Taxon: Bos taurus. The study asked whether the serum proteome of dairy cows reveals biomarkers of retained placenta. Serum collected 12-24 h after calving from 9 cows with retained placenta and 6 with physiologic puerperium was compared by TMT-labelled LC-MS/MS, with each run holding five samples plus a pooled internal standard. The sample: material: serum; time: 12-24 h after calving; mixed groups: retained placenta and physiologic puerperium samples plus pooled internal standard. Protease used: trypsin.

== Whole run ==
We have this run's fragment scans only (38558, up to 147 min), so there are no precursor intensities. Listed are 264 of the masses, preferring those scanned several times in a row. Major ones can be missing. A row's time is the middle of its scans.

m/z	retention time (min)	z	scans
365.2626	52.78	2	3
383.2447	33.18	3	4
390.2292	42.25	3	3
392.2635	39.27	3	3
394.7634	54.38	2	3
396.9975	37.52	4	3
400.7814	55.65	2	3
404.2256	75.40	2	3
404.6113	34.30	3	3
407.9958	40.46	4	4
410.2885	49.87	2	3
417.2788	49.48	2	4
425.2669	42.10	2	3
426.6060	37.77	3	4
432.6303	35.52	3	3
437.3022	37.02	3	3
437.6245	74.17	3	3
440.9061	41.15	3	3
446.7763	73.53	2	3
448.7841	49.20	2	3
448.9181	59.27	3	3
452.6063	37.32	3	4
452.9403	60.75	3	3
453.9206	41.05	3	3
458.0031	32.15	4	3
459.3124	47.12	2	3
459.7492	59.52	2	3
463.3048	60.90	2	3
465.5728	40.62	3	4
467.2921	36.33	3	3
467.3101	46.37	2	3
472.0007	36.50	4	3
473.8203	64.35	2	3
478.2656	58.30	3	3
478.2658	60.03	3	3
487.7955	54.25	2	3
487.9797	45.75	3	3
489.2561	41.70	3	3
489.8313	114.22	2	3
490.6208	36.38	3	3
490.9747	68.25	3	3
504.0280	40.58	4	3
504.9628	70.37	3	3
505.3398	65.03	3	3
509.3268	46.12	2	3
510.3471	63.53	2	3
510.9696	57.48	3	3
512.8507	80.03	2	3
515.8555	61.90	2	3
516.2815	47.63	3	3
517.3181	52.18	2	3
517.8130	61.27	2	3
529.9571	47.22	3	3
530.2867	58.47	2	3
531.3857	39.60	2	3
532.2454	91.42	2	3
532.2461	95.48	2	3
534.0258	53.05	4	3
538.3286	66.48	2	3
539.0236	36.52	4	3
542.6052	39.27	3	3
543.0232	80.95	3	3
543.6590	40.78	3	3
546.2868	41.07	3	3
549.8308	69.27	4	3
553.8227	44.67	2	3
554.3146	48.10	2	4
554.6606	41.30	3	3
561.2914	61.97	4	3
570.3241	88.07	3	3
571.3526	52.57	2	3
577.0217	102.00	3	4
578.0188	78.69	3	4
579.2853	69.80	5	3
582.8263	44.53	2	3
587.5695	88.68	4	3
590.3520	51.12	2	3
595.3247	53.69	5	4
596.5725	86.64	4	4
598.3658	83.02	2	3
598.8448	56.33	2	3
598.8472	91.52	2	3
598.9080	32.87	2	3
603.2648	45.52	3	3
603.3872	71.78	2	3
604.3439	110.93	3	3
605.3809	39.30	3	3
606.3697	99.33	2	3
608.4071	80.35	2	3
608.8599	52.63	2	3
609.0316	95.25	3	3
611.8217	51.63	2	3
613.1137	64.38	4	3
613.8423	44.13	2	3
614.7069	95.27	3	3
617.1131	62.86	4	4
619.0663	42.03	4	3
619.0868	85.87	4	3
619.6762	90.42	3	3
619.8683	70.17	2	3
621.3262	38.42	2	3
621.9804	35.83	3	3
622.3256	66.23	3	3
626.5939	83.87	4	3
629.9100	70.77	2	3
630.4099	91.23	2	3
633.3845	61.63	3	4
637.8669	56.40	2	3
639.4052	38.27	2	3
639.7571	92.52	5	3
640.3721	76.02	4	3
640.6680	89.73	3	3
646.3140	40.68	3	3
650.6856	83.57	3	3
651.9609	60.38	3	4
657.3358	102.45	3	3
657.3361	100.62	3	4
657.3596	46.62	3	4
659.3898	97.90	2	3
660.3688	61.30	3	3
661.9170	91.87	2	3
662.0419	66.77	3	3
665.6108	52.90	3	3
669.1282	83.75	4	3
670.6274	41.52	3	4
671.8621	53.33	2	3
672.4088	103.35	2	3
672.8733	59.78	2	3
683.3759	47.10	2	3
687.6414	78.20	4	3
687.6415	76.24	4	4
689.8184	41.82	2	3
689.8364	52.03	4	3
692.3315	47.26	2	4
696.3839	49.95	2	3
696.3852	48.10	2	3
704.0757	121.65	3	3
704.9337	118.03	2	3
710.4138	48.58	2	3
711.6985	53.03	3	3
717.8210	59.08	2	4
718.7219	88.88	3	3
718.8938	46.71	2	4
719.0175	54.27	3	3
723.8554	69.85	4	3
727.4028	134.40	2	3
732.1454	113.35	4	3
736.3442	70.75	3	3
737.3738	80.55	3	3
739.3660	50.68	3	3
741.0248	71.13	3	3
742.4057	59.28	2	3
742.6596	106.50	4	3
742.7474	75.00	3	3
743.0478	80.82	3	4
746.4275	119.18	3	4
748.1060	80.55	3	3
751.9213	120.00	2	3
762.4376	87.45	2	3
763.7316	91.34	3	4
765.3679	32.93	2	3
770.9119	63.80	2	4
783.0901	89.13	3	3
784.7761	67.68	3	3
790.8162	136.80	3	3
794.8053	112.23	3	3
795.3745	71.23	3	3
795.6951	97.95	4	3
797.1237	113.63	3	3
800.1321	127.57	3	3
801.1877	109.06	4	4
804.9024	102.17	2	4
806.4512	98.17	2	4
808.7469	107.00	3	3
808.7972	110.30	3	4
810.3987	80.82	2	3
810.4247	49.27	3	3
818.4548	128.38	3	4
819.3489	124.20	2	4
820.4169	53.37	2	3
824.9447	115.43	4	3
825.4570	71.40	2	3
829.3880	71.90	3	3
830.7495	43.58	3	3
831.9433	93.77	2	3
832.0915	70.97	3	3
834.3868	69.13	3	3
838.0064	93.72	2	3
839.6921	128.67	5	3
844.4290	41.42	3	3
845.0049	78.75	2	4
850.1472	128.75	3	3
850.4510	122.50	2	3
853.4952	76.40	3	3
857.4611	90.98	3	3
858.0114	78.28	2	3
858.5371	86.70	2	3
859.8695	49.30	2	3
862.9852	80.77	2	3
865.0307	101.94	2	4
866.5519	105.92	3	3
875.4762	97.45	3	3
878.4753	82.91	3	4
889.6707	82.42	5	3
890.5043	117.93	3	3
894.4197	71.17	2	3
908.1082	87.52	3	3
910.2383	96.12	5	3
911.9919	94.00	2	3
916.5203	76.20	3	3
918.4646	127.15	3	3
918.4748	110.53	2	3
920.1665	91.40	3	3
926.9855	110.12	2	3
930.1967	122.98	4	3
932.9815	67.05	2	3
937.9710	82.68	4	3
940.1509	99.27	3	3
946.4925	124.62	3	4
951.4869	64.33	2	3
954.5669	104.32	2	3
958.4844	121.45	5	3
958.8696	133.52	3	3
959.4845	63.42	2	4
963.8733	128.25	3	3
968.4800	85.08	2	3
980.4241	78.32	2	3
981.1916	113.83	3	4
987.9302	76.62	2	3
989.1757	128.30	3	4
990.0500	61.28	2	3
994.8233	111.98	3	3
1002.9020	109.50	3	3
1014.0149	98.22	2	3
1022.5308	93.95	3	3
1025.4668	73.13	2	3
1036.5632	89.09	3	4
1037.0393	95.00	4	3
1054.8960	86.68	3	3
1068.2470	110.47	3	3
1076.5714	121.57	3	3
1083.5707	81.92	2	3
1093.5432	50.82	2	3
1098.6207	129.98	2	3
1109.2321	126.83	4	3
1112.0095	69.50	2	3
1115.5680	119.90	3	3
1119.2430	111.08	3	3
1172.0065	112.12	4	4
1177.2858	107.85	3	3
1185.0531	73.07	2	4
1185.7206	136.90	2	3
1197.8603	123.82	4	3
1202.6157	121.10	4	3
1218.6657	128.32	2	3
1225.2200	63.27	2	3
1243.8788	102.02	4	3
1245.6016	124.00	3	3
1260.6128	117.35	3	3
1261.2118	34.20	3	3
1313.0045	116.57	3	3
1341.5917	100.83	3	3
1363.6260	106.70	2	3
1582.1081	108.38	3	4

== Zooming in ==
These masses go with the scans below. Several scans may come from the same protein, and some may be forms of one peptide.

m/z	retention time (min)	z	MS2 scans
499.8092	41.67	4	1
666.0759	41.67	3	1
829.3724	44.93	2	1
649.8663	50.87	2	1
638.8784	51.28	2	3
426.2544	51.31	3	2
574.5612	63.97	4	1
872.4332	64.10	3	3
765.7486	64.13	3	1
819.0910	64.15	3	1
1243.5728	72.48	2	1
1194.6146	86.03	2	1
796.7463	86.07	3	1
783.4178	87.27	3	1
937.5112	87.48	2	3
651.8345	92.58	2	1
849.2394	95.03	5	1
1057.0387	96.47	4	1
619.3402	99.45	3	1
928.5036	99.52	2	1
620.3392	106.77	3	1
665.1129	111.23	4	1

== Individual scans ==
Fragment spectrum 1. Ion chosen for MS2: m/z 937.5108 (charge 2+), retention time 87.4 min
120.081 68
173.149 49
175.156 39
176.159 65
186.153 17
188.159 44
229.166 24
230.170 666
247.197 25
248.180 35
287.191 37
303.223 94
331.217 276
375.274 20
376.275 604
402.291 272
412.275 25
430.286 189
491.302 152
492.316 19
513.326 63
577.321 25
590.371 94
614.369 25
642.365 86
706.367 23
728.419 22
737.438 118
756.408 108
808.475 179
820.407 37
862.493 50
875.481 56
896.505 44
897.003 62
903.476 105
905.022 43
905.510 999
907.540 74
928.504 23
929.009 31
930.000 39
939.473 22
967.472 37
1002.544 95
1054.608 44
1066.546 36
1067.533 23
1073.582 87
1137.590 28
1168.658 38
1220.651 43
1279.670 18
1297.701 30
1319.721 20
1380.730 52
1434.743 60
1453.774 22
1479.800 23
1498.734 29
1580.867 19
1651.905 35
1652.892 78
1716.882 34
Ranking:
* (+229.16)-TVM(+15.99)ENFVAFVDK(+229.16)	near certain, 99%
Source protein: Albumin (ALB, P02769)
Peaks accounted for: 376.275 (y1) | 491.302 (y2) | 590.371 (y3) | 737.438 (y4) | 808.475 (y5) | 907.540 (y6) | 1054.608 (y7) | 1168.658 (y8) | 1297.701 (y9) | 331.217 (b1) | 430.286 (b2) | 577.321 (b3) | 706.367 (b4) | 820.407 (b5) | 967.472 (b6) | 1066.546 (b7) | 1137.590 (b8) | 1498.734 (b11) | 1380.730 (y10-CH4SO) | 1479.800 (y11-CH4SO) | 412.275 (b2-H2O) | 513.326 (b3-CH4SO) | 642.365 (b4-CH4SO) | 756.408 (b5-CH4SO) | 903.476 (b6-CH4SO) | 1002.544 (b7-CH4SO) | 1073.582 (b8-CH4SO) | 1220.651 (b9-CH4SO) | 1319.721 (b10-CH4SO) | 1434.743 (b11-CH4SO) | 303.223 (a1) | 402.291 (a2) | 939.473 (a6) | 905.510 (parent-CH4SO++) | 928.504 (parent-H2O++) | 120.081 (immonium F) | 230.170 (cleaved tag) | 929.009 (parent-H2O++ iso1)

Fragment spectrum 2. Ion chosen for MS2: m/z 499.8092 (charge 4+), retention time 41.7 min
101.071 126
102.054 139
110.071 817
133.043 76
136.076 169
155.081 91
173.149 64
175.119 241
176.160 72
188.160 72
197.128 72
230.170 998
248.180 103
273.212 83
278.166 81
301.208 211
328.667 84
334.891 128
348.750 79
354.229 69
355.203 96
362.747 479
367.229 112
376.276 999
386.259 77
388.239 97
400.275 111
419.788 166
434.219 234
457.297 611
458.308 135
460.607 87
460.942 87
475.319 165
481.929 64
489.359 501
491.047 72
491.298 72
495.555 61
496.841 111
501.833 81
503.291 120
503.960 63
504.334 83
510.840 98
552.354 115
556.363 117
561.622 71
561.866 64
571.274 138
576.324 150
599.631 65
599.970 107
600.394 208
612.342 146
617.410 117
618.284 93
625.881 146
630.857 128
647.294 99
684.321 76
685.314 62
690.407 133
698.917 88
Ranking:
* HK(+229.16)PK(+229.16)ATEEQLK(+229.16)	near certain, 99%
Source protein: Albumin (ALB, P02769)
Peaks accounted for: 376.276 (y1) | 489.359 (y2) | 617.410 (y3) | 475.319 (b4++) | 510.840 (b5++) | 625.881 (b7++) | 690.407 (b8++) | 460.607 (b8+++) | 503.291 (b9+++) | 600.394 (y3-NH3) | 501.833 (b5-H2O++) | 552.354 (b6-H2O++) | 495.555 (parent-NH3++++) | 101.071 (immonium Q) | 102.054 (immonium E) | 110.071 (immonium H) | 230.170 (cleaved tag) | 460.942 (b8+++ iso1)

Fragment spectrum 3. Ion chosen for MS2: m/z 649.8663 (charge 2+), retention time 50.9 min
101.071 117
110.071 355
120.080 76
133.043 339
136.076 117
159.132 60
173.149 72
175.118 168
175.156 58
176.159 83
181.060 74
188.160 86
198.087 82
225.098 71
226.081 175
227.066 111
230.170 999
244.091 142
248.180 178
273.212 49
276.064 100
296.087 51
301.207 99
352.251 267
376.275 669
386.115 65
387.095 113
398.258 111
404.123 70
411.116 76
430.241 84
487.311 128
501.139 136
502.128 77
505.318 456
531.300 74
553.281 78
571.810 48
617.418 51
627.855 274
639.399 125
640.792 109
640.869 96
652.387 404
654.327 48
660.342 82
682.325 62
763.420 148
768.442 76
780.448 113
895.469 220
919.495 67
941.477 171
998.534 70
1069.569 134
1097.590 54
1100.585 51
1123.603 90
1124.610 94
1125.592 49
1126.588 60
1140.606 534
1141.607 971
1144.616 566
Ranking:
* (+229.16)-ATEEQLK(+229.16) with a sodium ion in place of a proton (+21.982 Da); the site is not settled	long shot, 30%
Source protein: Albumin (ALB, P02769) (or a close relative), if the peptide is right
Peaks accounted for: 376.275 (y1) | 617.418 (y3) | 768.442 (y4) | 998.534 (y6) | 301.207 (b1) | 531.300 (b3) | 682.325 (b4) | 273.212 (a1) | 654.327 (a4) | 640.869 (parent-H2O++) | 101.071 (immonium Q) | 230.170 (cleaved tag)

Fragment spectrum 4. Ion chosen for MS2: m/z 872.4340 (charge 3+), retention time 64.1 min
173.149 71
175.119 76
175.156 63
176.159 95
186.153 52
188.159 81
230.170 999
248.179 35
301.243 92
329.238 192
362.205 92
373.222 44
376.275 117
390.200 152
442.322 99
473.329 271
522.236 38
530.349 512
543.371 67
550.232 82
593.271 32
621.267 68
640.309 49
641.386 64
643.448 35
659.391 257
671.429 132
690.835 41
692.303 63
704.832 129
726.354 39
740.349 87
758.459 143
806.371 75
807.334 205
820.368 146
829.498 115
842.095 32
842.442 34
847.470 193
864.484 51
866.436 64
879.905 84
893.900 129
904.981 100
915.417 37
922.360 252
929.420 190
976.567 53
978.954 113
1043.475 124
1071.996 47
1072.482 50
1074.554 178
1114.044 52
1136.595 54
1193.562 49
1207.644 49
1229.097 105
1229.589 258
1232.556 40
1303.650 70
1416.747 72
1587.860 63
Ranking:
* (+229.16)-C(+57.02)C(+57.02)AADDK(+229.16)EAC(+57.02)FAVEGPK(+229.16)	near certain, 99%
Source protein: Albumin (ALB, P02769)
Peaks accounted for: 376.275 (y1) | 473.329 (y2) | 530.349 (y3) | 659.391 (y4) | 758.459 (y5) | 829.498 (y6) | 976.567 (y7) | 1136.595 (y8) | 1207.644 (y9) | 847.470 (y11++) | 904.981 (y12++) | 390.200 (b1) | 550.232 (b2) | 621.267 (b3) | 692.303 (b4) | 807.334 (b5) | 922.360 (b6) | 640.309 (b7++) | 704.832 (b8++) | 740.349 (b9++) | 820.368 (b10++) | 893.900 (b11++) | 929.420 (b12++) | 978.954 (b13++) | 1043.475 (b14++) | 641.386 (y4-H2O) | 362.205 (a1) | 522.236 (a2) | 593.271 (a3) | 866.436 (parent-H2O+++) | 230.170 (cleaved tag)

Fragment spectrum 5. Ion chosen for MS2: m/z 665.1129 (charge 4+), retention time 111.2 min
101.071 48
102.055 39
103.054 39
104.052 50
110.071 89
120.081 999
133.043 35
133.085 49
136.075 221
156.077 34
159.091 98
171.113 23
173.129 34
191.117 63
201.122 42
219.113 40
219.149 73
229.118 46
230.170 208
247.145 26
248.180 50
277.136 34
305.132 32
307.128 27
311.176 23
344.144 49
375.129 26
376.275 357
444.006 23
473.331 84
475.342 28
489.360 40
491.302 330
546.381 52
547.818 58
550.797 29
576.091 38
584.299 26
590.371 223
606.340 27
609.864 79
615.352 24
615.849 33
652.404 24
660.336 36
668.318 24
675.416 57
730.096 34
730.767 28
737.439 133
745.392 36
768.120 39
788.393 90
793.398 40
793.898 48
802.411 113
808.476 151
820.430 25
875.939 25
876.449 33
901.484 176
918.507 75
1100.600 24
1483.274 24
Compared with scan 1, this peptide measures about 783.42 Da heavier. Shared peaks include that scan's y1, y2, y3, y4 and y5.
Ranking:
* ATEEQLK(+229.16)TVMENFVAFVDK(+229.16)	near certain, 99%
Source protein: Albumin (ALB, P02769)
Peaks accounted for: 376.275 (y1) | 491.302 (y2) | 590.371 (y3) | 737.439 (y4) | 808.476 (y5) | 615.352 (b9++) | 745.392 (b11++) | 802.411 (b12++) | 875.939 (b13++) | 606.340 (b9-H2O++) | 793.898 (b12-NH3++) | 171.113 (int(VA)) | 173.129 (int(TV-CO)) | 191.117 (int(AF-CO)) | 201.122 (int(TV)) | 219.113 (int(AF)) | 219.149 (int(FV-CO)) | 247.145 (int(FV)) | 101.071 (immonium Q) | 102.055 (immonium E) | 104.052 (immonium M) | 120.081 (immonium F) | 230.170 (cleaved tag) | 615.849 (b9++ iso1)

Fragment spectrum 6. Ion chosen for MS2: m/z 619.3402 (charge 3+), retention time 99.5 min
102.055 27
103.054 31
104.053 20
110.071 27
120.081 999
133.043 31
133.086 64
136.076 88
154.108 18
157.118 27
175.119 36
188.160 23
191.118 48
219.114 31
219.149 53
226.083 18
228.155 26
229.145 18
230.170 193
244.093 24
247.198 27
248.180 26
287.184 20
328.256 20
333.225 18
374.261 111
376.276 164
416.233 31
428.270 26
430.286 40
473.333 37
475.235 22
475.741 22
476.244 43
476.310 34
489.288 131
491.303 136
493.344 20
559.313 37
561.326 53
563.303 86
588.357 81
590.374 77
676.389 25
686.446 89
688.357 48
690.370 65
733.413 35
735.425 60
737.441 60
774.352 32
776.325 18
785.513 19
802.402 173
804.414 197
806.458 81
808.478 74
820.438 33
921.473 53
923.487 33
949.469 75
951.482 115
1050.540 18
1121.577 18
Compared with scan 1, this peptide measures about 18.01 Da lighter. Recurring here: scan 1's b2, y1, y2, y3, y4 and y5. Moved by the same mass: that scan's b4 to 688.357, b5 to 802.402, b6 to 949.469.
Ranking:
* (+229.16)-TVM(+15.99)E(-18.01)NFVAFVDK(+229.16)	likely, 65%
* (+229.16)-T(-18.01)VM(+15.99)ENFVAFVDK(+229.16)	long shot, 25%
The site of the modification is ambiguous.
Source protein: Albumin (ALB, P02769)
Peaks accounted for (first sequence): 376.276 (y1) | 491.303 (y2) | 590.374 (y3) | 737.441 (y4) | 808.478 (y5) | 476.244 (y10+++) | 430.286 (b2) | 688.357 (b4) | 802.402 (b5) | 949.469 (b6) | 559.313 (b3-H2O) | 921.473 (a6) | 191.118 (int(AF-CO)) | 219.114 (int(AF)) | 226.083 (int(E(-18.01)N)) | 104.053 (immonium M) | 120.081 (immonium F) | 230.170 (cleaved tag)

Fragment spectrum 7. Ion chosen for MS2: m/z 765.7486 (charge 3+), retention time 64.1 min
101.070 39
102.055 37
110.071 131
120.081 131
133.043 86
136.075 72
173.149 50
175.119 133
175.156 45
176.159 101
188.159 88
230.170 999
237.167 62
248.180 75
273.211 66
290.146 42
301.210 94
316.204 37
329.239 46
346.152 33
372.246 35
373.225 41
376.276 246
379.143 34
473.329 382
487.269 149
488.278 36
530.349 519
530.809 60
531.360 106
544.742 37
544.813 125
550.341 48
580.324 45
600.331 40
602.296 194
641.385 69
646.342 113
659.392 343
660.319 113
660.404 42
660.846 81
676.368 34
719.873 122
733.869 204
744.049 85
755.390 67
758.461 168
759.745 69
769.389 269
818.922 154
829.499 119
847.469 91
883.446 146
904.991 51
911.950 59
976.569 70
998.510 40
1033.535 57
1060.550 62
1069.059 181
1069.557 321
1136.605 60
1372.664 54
Against scan 4, the neutral mass is about 320.06 Da lighter. The peaks in common include scan 4's y3, y4, y5, y6, y7, y8, y11++ and y12++. Moved by the same mass, divided by the ion's charge: scan 4's b3 to 301.210 (b1 here), b4 to 372.246 (b2 here), b5 to 487.269 (b3 here), b6 to 602.296 (b4 here), b9++ to 580.324 (b7++ here).
Ranking:
* (+229.16)-AADDK(+229.16)EAC(+57.02)FAVEGPK(+229.16)	near certain, 99%
Source protein: Albumin (ALB, P02769)
Peaks accounted for: 376.276 (y1) | 473.329 (y2) | 237.167 (y2++) | 530.349 (y3) | 659.392 (y4) | 758.461 (y5) | 829.499 (y6) | 976.569 (y7) | 1136.605 (y8) | 847.469 (y11++) | 904.991 (y12++) | 301.210 (b1) | 372.246 (b2) | 487.269 (b3) | 602.296 (b4) | 580.324 (b7++) | 733.869 (b9++) | 769.389 (b10++) | 818.922 (b11++) | 883.446 (b12++) | 911.950 (b13++) | 641.385 (y4-H2O) | 660.319 (y10-NH3++) | 273.211 (a1) | 759.745 (parent-H2O+++) | 379.143 (int(AC(+57.02)F)) | 102.055 (immonium E) | 120.081 (immonium F) | 133.043 (immonium C(cam)) | 230.170 (cleaved tag)

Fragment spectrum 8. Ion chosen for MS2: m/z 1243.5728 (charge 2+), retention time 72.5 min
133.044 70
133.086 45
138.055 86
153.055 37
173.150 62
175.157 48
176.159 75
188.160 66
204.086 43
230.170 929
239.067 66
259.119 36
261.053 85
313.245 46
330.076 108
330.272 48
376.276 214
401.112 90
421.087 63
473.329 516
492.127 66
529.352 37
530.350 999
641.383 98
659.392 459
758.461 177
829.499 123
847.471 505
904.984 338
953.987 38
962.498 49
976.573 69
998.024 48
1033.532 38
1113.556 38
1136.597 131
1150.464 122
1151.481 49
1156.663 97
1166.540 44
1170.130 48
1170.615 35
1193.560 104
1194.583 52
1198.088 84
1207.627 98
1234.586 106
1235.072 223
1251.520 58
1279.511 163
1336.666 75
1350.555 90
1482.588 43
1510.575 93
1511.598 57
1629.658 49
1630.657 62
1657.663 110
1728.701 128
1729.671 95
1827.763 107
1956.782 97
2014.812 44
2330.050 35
Compared with scan 4, this peptide measures about 129.15 Da lighter. Recurring here: that scan's y2, y3, y4, y5, y6, y7, y8 and y9.
Ranking:
* (+229.16)-C(+57.02)C(+57.02)AADDK(+100.02)EAC(+57.02)FAVEGPK(+229.16)	very likely, 90%
Source protein: Albumin (ALB, P02769)
Peaks accounted for: 376.276 (y1) | 473.329 (y2) | 530.350 (y3) | 659.392 (y4) | 758.461 (y5) | 829.499 (y6) | 976.573 (y7) | 1136.597 (y8) | 1207.627 (y9) | 1336.666 (y10) | 1150.464 (b7) | 1279.511 (b8) | 1350.555 (b9) | 1510.575 (b10) | 1657.663 (b11) | 1728.701 (b12) | 1827.763 (b13) | 1956.782 (b14) | 641.383 (y4-H2O) | 1251.520 (a8) | 1482.588 (a10) | 1629.658 (a11) | 1234.586 (parent-H2O++) | 1235.072 (parent-NH3++) | 133.044 (immonium C(cam)) | 230.170 (cleaved tag) | 1630.657 (a11 iso1)

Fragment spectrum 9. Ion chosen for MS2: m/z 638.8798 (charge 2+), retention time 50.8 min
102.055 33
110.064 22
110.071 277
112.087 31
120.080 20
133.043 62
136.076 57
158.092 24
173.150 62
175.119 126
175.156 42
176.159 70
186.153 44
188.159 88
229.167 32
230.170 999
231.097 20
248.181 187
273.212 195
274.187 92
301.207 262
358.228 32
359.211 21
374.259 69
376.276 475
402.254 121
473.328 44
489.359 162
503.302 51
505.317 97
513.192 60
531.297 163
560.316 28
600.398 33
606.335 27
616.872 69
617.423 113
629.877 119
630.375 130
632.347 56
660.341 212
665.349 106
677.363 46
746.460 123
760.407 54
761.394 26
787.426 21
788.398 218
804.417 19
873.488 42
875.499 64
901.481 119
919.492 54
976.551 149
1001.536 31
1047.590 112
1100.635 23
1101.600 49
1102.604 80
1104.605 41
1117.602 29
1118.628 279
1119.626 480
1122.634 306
Compared with scan 2, this peptide measures about 719.46 Da lighter. Recurring here: that scan's y1, y2 and y3.
Ranking:
* (+229.16)-ATEEQLK(+229.16)	near certain, 99%
Source protein: Albumin (ALB, P02769) (or a close relative)
Peaks accounted for: 376.276 (y1) | 489.359 (y2) | 617.423 (y3) | 746.460 (y4) | 875.499 (y5) | 976.551 (y6) | 301.207 (b1) | 402.254 (b2) | 531.297 (b3) | 660.341 (b4) | 788.398 (b5) | 901.481 (b6) | 273.212 (a1) | 374.259 (a2) | 503.302 (a3) | 632.347 (a4) | 760.407 (a5) | 873.488 (a6) | 629.877 (parent-H2O++) | 102.055 (immonium E) | 230.170 (cleaved tag) | 630.375 (parent-H2O++ iso1)

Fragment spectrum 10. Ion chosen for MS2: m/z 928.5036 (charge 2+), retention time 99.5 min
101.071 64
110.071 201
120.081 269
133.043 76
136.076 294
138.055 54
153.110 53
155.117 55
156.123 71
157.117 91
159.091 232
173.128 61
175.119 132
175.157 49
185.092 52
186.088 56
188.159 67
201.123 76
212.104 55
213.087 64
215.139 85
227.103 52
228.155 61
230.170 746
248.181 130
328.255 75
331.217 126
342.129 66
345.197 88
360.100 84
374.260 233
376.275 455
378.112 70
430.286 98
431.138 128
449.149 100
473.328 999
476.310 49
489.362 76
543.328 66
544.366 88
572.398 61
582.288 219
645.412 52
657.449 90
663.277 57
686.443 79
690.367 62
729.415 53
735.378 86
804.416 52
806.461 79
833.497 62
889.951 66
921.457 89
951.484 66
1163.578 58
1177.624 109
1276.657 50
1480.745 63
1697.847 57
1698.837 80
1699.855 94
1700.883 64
Ranking: none found

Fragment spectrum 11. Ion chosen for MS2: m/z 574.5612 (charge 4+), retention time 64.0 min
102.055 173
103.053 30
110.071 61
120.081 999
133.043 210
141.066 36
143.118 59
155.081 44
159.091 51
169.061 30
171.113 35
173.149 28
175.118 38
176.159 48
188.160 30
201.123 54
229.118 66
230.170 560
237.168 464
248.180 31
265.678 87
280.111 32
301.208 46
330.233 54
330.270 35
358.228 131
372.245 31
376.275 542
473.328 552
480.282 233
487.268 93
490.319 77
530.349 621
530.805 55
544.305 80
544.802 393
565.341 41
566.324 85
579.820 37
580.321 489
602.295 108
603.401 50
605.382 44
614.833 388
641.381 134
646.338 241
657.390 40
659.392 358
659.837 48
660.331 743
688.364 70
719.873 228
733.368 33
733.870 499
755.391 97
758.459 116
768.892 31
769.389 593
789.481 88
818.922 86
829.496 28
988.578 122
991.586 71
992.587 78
The same neutral mass as scan 7, in a different charge state and at about the same time. Shared peaks include that scan's b11++, y1, y2, y2++, y3, y4, y5 and y6.
Ranking:
* (+229.16)-AADDK(+229.16)EAC(+57.02)FAVEGPK(+229.16)	near certain, 99%
Source protein: Albumin (ALB, P02769)
Peaks accounted for: 376.275 (y1) | 473.328 (y2) | 237.168 (y2++) | 530.349 (y3) | 265.678 (y3++) | 659.392 (y4) | 758.459 (y5) | 829.496 (y6) | 301.208 (b1) | 372.245 (b2) | 487.268 (b3) | 602.295 (b4) | 480.282 (b5++) | 544.802 (b6++) | 580.321 (b7++) | 660.331 (b8++) | 733.870 (b9++) | 769.389 (b10++) | 818.922 (b11++) | 641.381 (y4-H2O) | 659.837 (y10-H2O++) | 143.118 (int(AV-CO)) | 155.081 (int(GP)) | 171.113 (int(AV)) | 201.123 (int(VE-CO)) | 229.118 (int(VE)) | 102.055 (immonium E) | 120.081 (immonium F) | 133.043 (immonium C(cam)) | 230.170 (cleaved tag)

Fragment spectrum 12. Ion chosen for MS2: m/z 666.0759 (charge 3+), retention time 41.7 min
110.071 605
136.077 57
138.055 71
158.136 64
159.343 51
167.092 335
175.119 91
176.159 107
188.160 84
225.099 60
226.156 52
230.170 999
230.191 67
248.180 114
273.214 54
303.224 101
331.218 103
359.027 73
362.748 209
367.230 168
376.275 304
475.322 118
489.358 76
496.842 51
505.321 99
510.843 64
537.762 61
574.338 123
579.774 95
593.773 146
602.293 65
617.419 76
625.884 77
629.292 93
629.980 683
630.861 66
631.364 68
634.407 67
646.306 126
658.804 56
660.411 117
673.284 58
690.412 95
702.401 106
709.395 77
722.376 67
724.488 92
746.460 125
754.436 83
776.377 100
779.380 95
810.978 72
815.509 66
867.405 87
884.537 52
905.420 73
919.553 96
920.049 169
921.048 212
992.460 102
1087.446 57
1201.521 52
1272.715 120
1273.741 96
Same neutral mass as scan 2, at another charge and at about the same time. Recurring here: that scan's b4++, b5++, b7++, b8++, y1, y2 and y3.
Ranking:
* HK(+229.16)PK(+229.16)ATEEQLK(+229.16)	near certain, 99%
Source protein: Albumin (ALB, P02769)
Peaks accounted for: 376.275 (y1) | 489.358 (y2) | 617.419 (y3) | 746.460 (y4) | 475.322 (b4++) | 510.843 (b5++) | 625.884 (b7++) | 690.412 (b8++) | 754.436 (b9++) | 810.978 (b10++) | 660.411 (parent-NH3+++) | 110.071 (immonium H) | 230.170 (cleaved tag)

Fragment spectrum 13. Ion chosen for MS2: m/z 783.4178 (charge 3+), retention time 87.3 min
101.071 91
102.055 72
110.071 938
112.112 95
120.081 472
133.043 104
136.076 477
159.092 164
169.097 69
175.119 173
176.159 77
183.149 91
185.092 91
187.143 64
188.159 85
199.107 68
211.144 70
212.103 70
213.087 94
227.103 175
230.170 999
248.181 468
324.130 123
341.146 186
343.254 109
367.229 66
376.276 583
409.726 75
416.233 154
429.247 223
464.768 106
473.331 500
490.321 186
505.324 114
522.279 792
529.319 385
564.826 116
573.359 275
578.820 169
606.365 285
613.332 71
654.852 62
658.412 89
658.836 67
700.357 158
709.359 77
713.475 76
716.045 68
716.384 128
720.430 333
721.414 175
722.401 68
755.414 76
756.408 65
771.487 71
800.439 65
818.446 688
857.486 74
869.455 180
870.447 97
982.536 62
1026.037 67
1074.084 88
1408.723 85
Ranking:
* (+229.16)-LFT(-18.01)FHADIC(+57.02)TLPDTEK(+229.16)	very likely, 90%
Source protein: Albumin (ALB, P02769)
Peaks accounted for: 376.276 (y1) | 606.365 (y3) | 818.446 (y5) | 409.726 (y5++) | 343.254 (b1) | 490.321 (b2) | 573.359 (b3) | 720.430 (b4) | 857.486 (b5) | 429.247 (b5++) | 464.768 (b6++) | 522.279 (b7++) | 578.820 (b8++) | 658.836 (b9++) | 709.359 (b10++) | 800.439 (y5-H2O) | 700.357 (b10-H2O++) | 183.149 (int(LP-CO)) | 185.092 (int(PD-CO)) | 211.144 (int(LP)) | 213.087 (int(PD)) | 324.130 (int(HAD)) | 102.055 (immonium E) | 110.071 (immonium H) | 120.081 (immonium F) | 133.043 (immonium C(cam)) | 230.170 (cleaved tag)

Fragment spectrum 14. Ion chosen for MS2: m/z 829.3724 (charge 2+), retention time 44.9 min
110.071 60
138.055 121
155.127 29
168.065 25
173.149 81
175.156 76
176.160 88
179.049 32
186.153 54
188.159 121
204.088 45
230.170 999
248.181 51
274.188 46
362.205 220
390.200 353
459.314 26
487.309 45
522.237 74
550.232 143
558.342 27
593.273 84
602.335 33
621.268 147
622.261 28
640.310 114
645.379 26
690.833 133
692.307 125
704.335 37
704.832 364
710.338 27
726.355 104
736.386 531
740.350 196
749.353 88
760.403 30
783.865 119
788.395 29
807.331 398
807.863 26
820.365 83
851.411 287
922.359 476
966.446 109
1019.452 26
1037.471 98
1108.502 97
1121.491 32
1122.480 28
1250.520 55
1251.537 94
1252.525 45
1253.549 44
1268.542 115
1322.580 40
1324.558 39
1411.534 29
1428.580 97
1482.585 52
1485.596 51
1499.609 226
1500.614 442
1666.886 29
Against scan 4, the neutral mass is about 957.55 Da lighter. The peaks in common include that scan's b2, b3, b4, b5, b6, b7++, b8++ and b9++. Shifted by that mass: scan 4's y8 to 179.049 (y1 here).
Ranking:
* (+229.16)-C(+57.02)C(+57.02)AADDK(+229.16)EAC(+57.02)	near certain, 99%
Source protein: Albumin (ALB, P02769)
Peaks accounted for: 179.049 (y1) | 736.386 (y4) | 851.411 (y5) | 966.446 (y6) | 1037.471 (y7) | 1108.502 (y8) | 1268.542 (y9) | 390.200 (b1) | 550.232 (b2) | 621.268 (b3) | 692.307 (b4) | 807.331 (b5) | 922.359 (b6) | 640.310 (b7++) | 704.832 (b8++) | 740.350 (b9++) | 362.205 (a1) | 522.237 (a2) | 593.273 (a3) | 820.365 (parent-H2O++) | 459.314 (int(K(+229.16)E-CO)) | 487.309 (int(K(+229.16)E)) | 558.342 (int(K(+229.16)EA)) | 602.335 (int(DK(+229.16)E)) | 230.170 (cleaved tag)

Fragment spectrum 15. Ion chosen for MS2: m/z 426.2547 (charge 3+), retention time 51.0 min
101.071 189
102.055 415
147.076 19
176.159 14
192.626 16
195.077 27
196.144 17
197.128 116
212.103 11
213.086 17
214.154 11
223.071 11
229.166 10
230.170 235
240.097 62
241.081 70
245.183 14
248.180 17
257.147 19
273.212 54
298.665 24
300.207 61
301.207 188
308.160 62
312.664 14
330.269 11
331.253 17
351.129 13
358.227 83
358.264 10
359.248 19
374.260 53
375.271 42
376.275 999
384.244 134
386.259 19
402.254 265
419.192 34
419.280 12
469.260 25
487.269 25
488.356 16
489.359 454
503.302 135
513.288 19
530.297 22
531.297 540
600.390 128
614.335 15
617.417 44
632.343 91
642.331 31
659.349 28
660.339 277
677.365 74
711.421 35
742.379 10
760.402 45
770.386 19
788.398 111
The same neutral mass as scan 9, at another charge and at about the same time. Shared peaks include scan 9's b1, b2, b3, b4, b5, y1, y2 and y3.
Ranking:
* (+229.16)-ATEEQLK(+229.16)	near certain, 99%
Source protein: Albumin (ALB, P02769) (or a close relative)
Peaks accounted for: 376.275 (y1) | 489.359 (y2) | 245.183 (y2++) | 617.417 (y3) | 301.207 (b1) | 402.254 (b2) | 531.297 (b3) | 660.339 (b4) | 788.398 (b5) | 358.264 (y1-H2O) | 359.248 (y1-NH3) | 600.390 (y3-NH3) | 384.244 (b2-H2O) | 513.288 (b3-H2O) | 642.331 (b4-H2O) | 770.386 (b5-H2O) | 273.212 (a1) | 374.260 (a2) | 503.302 (a3) | 632.343 (a4) | 760.402 (a5) | 101.071 (immonium Q) | 102.055 (immonium E) | 230.170 (cleaved tag)

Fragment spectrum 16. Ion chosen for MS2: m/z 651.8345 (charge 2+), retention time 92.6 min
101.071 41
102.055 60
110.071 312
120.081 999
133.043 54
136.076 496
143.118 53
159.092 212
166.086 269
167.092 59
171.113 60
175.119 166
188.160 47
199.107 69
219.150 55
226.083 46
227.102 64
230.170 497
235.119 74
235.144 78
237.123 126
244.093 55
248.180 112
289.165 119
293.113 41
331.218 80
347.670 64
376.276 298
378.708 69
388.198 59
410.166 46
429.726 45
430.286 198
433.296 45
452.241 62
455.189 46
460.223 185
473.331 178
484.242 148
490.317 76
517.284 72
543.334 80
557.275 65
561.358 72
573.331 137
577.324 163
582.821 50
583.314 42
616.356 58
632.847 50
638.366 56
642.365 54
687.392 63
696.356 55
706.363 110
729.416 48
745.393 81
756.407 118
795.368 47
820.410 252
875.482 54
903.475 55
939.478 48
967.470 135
Compared with scan 1, the neutral mass is about 571.35 Da lighter. Recurring here: that scan's b1, b2, b3, b4, b5 and b6. Moved by the same mass: scan 1's y4 to 166.086 (y1 here), y5 to 237.123 (y2 here).
Ranking:
* (+229.16)-TVM(+15.99)ENFVAF	near certain, 99%
Source protein: Albumin (ALB, P02769)
Peaks accounted for: 166.086 (y1) | 237.123 (y2) | 331.218 (b1) | 430.286 (b2) | 577.324 (b3) | 706.363 (b4) | 820.410 (b5) | 967.470 (b6) | 642.365 (b4-CH4SO) | 756.407 (b5-CH4SO) | 903.475 (b6-CH4SO) | 939.478 (a6) | 102.055 (immonium E) | 120.081 (immonium F) | 230.170 (cleaved tag)

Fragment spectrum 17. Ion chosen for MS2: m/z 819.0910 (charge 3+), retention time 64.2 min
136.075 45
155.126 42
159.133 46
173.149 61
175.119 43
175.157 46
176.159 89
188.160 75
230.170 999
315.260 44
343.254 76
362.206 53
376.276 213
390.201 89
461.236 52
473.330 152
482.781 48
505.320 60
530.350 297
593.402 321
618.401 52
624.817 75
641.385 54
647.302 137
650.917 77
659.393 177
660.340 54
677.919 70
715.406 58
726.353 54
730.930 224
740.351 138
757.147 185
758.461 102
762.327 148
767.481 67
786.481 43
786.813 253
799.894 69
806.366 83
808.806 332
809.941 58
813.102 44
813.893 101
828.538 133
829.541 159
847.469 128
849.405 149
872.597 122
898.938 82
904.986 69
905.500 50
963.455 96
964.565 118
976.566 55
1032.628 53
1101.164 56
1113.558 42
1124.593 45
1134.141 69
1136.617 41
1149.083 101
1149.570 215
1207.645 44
Compared with scan 7, the neutral mass is about 160.03 Da heavier. Shared peaks include scan 7's y1, y2, y3, y4, y5, y7, y11++ and y12++. Moved by the same mass, divided by the ion's charge: scan 7's b1 to 461.236 (b2 here), b3 to 647.302 (b4 here), b4 to 762.327 (b5 here), b7++ to 660.340 (b8++ here), b9++ to 813.893 (b10++ here).
Ranking:
* (+229.16)-C(+57.02)AADDK(+229.16)EAC(+57.02)FAVEGPK(+229.16)	near certain, 99%
Source protein: Albumin (ALB, P02769)
Peaks accounted for: 376.276 (y1) | 473.330 (y2) | 530.350 (y3) | 659.393 (y4) | 758.461 (y5) | 976.566 (y7) | 1207.645 (y9) | 847.469 (y11++) | 904.986 (y12++) | 390.201 (b1) | 461.236 (b2) | 647.302 (b4) | 762.327 (b5) | 624.817 (b7++) | 660.340 (b8++) | 740.351 (b9++) | 813.893 (b10++) | 849.405 (b11++) | 898.938 (b12++) | 963.455 (b13++) | 641.385 (y4-H2O) | 362.206 (a1) | 230.170 (cleaved tag)

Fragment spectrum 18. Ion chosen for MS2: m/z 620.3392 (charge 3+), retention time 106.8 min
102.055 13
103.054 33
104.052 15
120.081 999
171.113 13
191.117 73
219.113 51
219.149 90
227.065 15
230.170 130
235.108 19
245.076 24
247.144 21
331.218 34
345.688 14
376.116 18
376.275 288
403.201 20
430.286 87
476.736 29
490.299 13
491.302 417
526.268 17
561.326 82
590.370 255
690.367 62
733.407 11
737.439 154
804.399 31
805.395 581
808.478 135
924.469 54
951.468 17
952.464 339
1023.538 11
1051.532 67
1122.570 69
Compared with scan 1, this peptide measures about 15.01 Da lighter. Shared peaks include scan 1's b1, b2, y1, y2, y3, y4 and y5. Shifted by that mass: that scan's b5 to 805.395, b6 to 952.464, b7 to 1051.532, b8 to 1122.570.
Ranking:
* (+229.16)-TVMEN(+0.98)FVAFVDK(+229.16)	near certain, 99%
Source protein: Albumin (ALB, P02769)
Peaks accounted for: 376.275 (y1) | 491.302 (y2) | 590.370 (y3) | 737.439 (y4) | 808.478 (y5) | 331.218 (b1) | 430.286 (b2) | 561.326 (b3) | 690.367 (b4) | 805.395 (b5) | 952.464 (b6) | 1051.532 (b7) | 1122.570 (b8) | 924.469 (a6) | 1023.538 (a7) | 171.113 (int(VA)) | 191.117 (int(AF-CO)) | 219.113 (int(AF)) | 219.149 (int(FV-CO)) | 227.065 (int(EN(+0.98)-H2O)) | 245.076 (int(EN(+0.98))) | 247.144 (int(FV)) | 376.116 (int(MEN(+0.98))) | 102.055 (immonium E) | 104.052 (immonium M) | 120.081 (immonium F) | 230.170 (cleaved tag)

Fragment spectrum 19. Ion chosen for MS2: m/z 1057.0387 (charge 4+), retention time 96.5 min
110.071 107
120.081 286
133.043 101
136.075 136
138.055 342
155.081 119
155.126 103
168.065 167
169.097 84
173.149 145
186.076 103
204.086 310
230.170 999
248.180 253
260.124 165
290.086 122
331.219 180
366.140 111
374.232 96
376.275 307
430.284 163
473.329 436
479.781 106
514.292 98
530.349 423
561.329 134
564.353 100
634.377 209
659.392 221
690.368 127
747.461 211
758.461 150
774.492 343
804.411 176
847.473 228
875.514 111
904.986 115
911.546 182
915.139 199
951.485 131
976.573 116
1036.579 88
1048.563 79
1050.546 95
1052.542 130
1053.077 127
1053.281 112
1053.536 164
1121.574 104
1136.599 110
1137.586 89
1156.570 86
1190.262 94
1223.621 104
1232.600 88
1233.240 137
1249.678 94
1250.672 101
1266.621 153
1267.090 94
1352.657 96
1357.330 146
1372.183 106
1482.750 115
Against scan 4, the neutral mass is about 1609.85 Da heavier. The peaks in common include that scan's y2, y3, y4, y5, y7, y8, y11++ and y12++.
Ranking:
* (+229.16)-TVMENFVAFVDK(+229.16)C(+57.02)C(+57.02)AADDK(+229.16)EAC(+57.02)FAVEGPK(+229.16)	near certain, 99%
Source protein: Albumin (ALB, P02769)
Peaks accounted for: 376.275 (y1) | 473.329 (y2) | 530.349 (y3) | 659.392 (y4) | 758.461 (y5) | 976.573 (y7) | 1136.599 (y8) | 847.473 (y11++) | 904.986 (y12++) | 1372.183 (y18++) | 915.139 (y18+++) | 331.219 (b1) | 430.284 (b2) | 561.329 (b3) | 690.368 (b4) | 804.411 (b5) | 951.485 (b6) | 1050.546 (b7) | 1121.574 (b8) | 1482.750 (b11) | 1266.621 (b18++) | 1156.570 (b24+++) | 1232.600 (b26+++) | 479.781 (y7-H2O++) | 1052.542 (parent-H2O++++) | 155.081 (int(GP)) | 120.081 (immonium F) | 133.043 (immonium C(cam)) | 230.170 (cleaved tag)

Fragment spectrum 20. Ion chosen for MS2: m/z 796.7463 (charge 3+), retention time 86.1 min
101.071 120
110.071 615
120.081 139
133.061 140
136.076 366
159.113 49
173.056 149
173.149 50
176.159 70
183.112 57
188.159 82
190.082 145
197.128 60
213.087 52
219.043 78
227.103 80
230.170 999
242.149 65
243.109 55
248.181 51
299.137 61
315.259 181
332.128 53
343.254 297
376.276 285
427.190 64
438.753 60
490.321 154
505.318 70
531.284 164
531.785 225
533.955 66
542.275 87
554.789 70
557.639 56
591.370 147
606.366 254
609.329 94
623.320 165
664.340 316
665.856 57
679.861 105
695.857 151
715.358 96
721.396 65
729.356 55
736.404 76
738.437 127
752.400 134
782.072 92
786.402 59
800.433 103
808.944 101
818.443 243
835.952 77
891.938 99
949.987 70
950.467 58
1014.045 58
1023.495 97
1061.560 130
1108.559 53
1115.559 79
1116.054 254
Ranking: unknown

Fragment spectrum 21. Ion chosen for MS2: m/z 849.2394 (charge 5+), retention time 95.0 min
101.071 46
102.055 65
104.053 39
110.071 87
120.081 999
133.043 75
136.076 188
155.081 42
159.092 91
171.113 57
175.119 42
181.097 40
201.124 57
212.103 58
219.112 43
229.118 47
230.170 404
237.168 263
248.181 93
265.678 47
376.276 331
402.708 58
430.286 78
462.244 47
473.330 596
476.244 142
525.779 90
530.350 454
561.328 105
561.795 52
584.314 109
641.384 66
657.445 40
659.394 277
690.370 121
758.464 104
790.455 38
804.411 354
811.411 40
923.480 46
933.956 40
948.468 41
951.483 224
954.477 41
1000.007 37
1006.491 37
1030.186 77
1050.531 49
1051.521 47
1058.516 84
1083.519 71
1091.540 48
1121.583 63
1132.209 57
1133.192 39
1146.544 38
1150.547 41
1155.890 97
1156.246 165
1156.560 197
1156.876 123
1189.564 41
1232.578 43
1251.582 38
Ranking:
* (+229.16)-TVMENFVAFVDK(+229.16)C(+57.02)C(+57.02)AADDK(+229.16)EAC(+57.02)FAVEGP(+15.99)K(+229.16) via the M+1 peak	toss-up, 50%
* (+229.16)-TVM(+15.99)ENFVAFVDK(+229.16)C(+57.02)C(+57.02)AADDK(+229.16)EAC(+57.02)FAVEGPK(+229.16) via the M+1 peak	long shot, 20%
The site of the modification is ambiguous.
Source protein: Albumin (ALB, P02769), if the peptide is right
Peaks accounted for (first sequence): 376.276 (y1) | 430.286 (b2) | 561.328 (b3) | 690.370 (b4) | 804.411 (b5) | 951.483 (b6) | 1050.531 (b7) | 1121.583 (b8) | 1156.560 (b24+++) | 1189.564 (b25+++) | 1232.578 (b26+++) | 1251.582 (b27+++) | 923.480 (a6) | 102.055 (immonium E) | 104.053 (immonium M) | 120.081 (immonium F) | 133.043 (immonium C(cam)) | 230.170 (cleaved tag)

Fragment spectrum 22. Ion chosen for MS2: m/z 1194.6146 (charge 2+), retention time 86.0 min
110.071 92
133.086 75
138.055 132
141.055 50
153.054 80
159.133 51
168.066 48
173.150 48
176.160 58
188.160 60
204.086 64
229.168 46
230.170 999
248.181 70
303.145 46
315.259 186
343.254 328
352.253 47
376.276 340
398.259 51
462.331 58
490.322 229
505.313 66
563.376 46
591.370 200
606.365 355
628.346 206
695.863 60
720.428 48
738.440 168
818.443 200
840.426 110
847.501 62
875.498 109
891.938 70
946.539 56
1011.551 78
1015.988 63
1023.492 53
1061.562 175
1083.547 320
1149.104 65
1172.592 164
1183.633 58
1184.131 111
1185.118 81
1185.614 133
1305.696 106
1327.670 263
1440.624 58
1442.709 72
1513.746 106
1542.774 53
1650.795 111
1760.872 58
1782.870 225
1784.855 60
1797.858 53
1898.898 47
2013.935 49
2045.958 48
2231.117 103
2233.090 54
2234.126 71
Against scan 13, this peptide measures about 39.98 Da heavier. Recurring here: that scan's b1, b2, y1 and y3.
Ranking:
* (+229.16)-LFTFHADIC(+57.02)TLPDTEK(+229.16) and a sodium ion in place of a proton (+21.982 Da), position not fixed by the fragments	very likely, 90%
Source protein: Albumin (ALB, P02769)
Peaks accounted for: 376.276 (y1) | 505.313 (y2) | 606.365 (y3) | 840.426 (y5) | 1327.670 (y9) | 1442.709 (y10) | 1513.746 (y11) | 1650.795 (y12) | 1797.858 (y13) | 1898.898 (y14) | 1023.492 (y15++) | 343.254 (b1) | 490.322 (b2) | 591.370 (b3) | 738.440 (b4) | 875.498 (b5) | 946.539 (b6) | 1061.562 (b7) | 1782.870 (b13) | 891.938 (b13++) | 720.428 (b4-H2O) | 315.259 (a1) | 462.331 (a2) | 563.376 (a3) | 847.501 (a5) | 1185.614 (parent-H2O++) | 110.071 (immonium H) | 230.170 (cleaved tag)

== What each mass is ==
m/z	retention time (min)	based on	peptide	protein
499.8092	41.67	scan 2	HK(+229.16)PK(+229.16)ATEEQLK(+229.16)	ALB
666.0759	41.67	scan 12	HK(+229.16)PK(+229.16)ATEEQLK(+229.16)	ALB
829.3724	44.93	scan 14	(+229.16)-C(+57.02)C(+57.02)AADDK(+229.16)EAC(+57.02)	ALB
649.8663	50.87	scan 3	(+229.16)-ATEEQLK(+229.16) + a sodium ion in place of a proton (+21.982 Da) (site open) (only a guess)	ALB (or a close relative), if the peptide is right
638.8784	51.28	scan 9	(+229.16)-ATEEQLK(+229.16)	ALB (or a close relative)
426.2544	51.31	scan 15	(+229.16)-ATEEQLK(+229.16)	ALB (or a close relative)
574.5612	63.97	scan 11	(+229.16)-AADDK(+229.16)EAC(+57.02)FAVEGPK(+229.16)	ALB
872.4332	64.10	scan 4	(+229.16)-C(+57.02)C(+57.02)AADDK(+229.16)EAC(+57.02)FAVEGPK(+229.16)	ALB
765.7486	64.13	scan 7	(+229.16)-AADDK(+229.16)EAC(+57.02)FAVEGPK(+229.16)	ALB
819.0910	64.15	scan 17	(+229.16)-C(+57.02)AADDK(+229.16)EAC(+57.02)FAVEGPK(+229.16)	ALB
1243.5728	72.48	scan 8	(+229.16)-C(+57.02)C(+57.02)AADDK(+100.02)EAC(+57.02)FAVEGPK(+229.16)	ALB
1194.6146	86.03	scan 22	(+229.16)-LFTFHADIC(+57.02)TLPDTEK(+229.16) with a sodium ion in place of a proton (+21.982 Da) (unlocalised)	ALB
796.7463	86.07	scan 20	unassigned	-
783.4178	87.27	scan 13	(+229.16)-LFT(-18.01)FHADIC(+57.02)TLPDTEK(+229.16)	ALB
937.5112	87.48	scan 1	(+229.16)-TVM(+15.99)ENFVAFVDK(+229.16)	ALB
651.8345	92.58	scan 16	(+229.16)-TVM(+15.99)ENFVAF	ALB
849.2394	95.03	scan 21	(+229.16)-TVMENFVAFVDK(+229.16)C(+57.02)C(+57.02)AADDK(+229.16)EAC(+57.02)FAVEGP(+15.99)K(+229.16) via the M+1 peak (only a guess)	ALB, if the peptide is right
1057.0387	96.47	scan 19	(+229.16)-TVMENFVAFVDK(+229.16)C(+57.02)C(+57.02)AADDK(+229.16)EAC(+57.02)FAVEGPK(+229.16)	ALB
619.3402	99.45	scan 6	(+229.16)-TVM(+15.99)E(-18.01)NFVAFVDK(+229.16) (site uncertain)	ALB
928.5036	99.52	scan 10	unassigned	-
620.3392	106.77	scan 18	(+229.16)-TVMEN(+0.98)FVAFVDK(+229.16)	ALB
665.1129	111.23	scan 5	ATEEQLK(+229.16)TVMENFVAFVDK(+229.16)	ALB

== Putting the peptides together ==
- Scans 1, 2, 4, 5, 6, 7, 8, 9, 11, 12, 13, 14, 15, 16, 17, 18, 19 and 22: 11 peptides of Albumin (ALB, P02769). These scans cover residues 529-544 and 558-597 of its 607 residues. 1 of the peptides could also come from a close relative. Scans 3 and 21 may belong here too.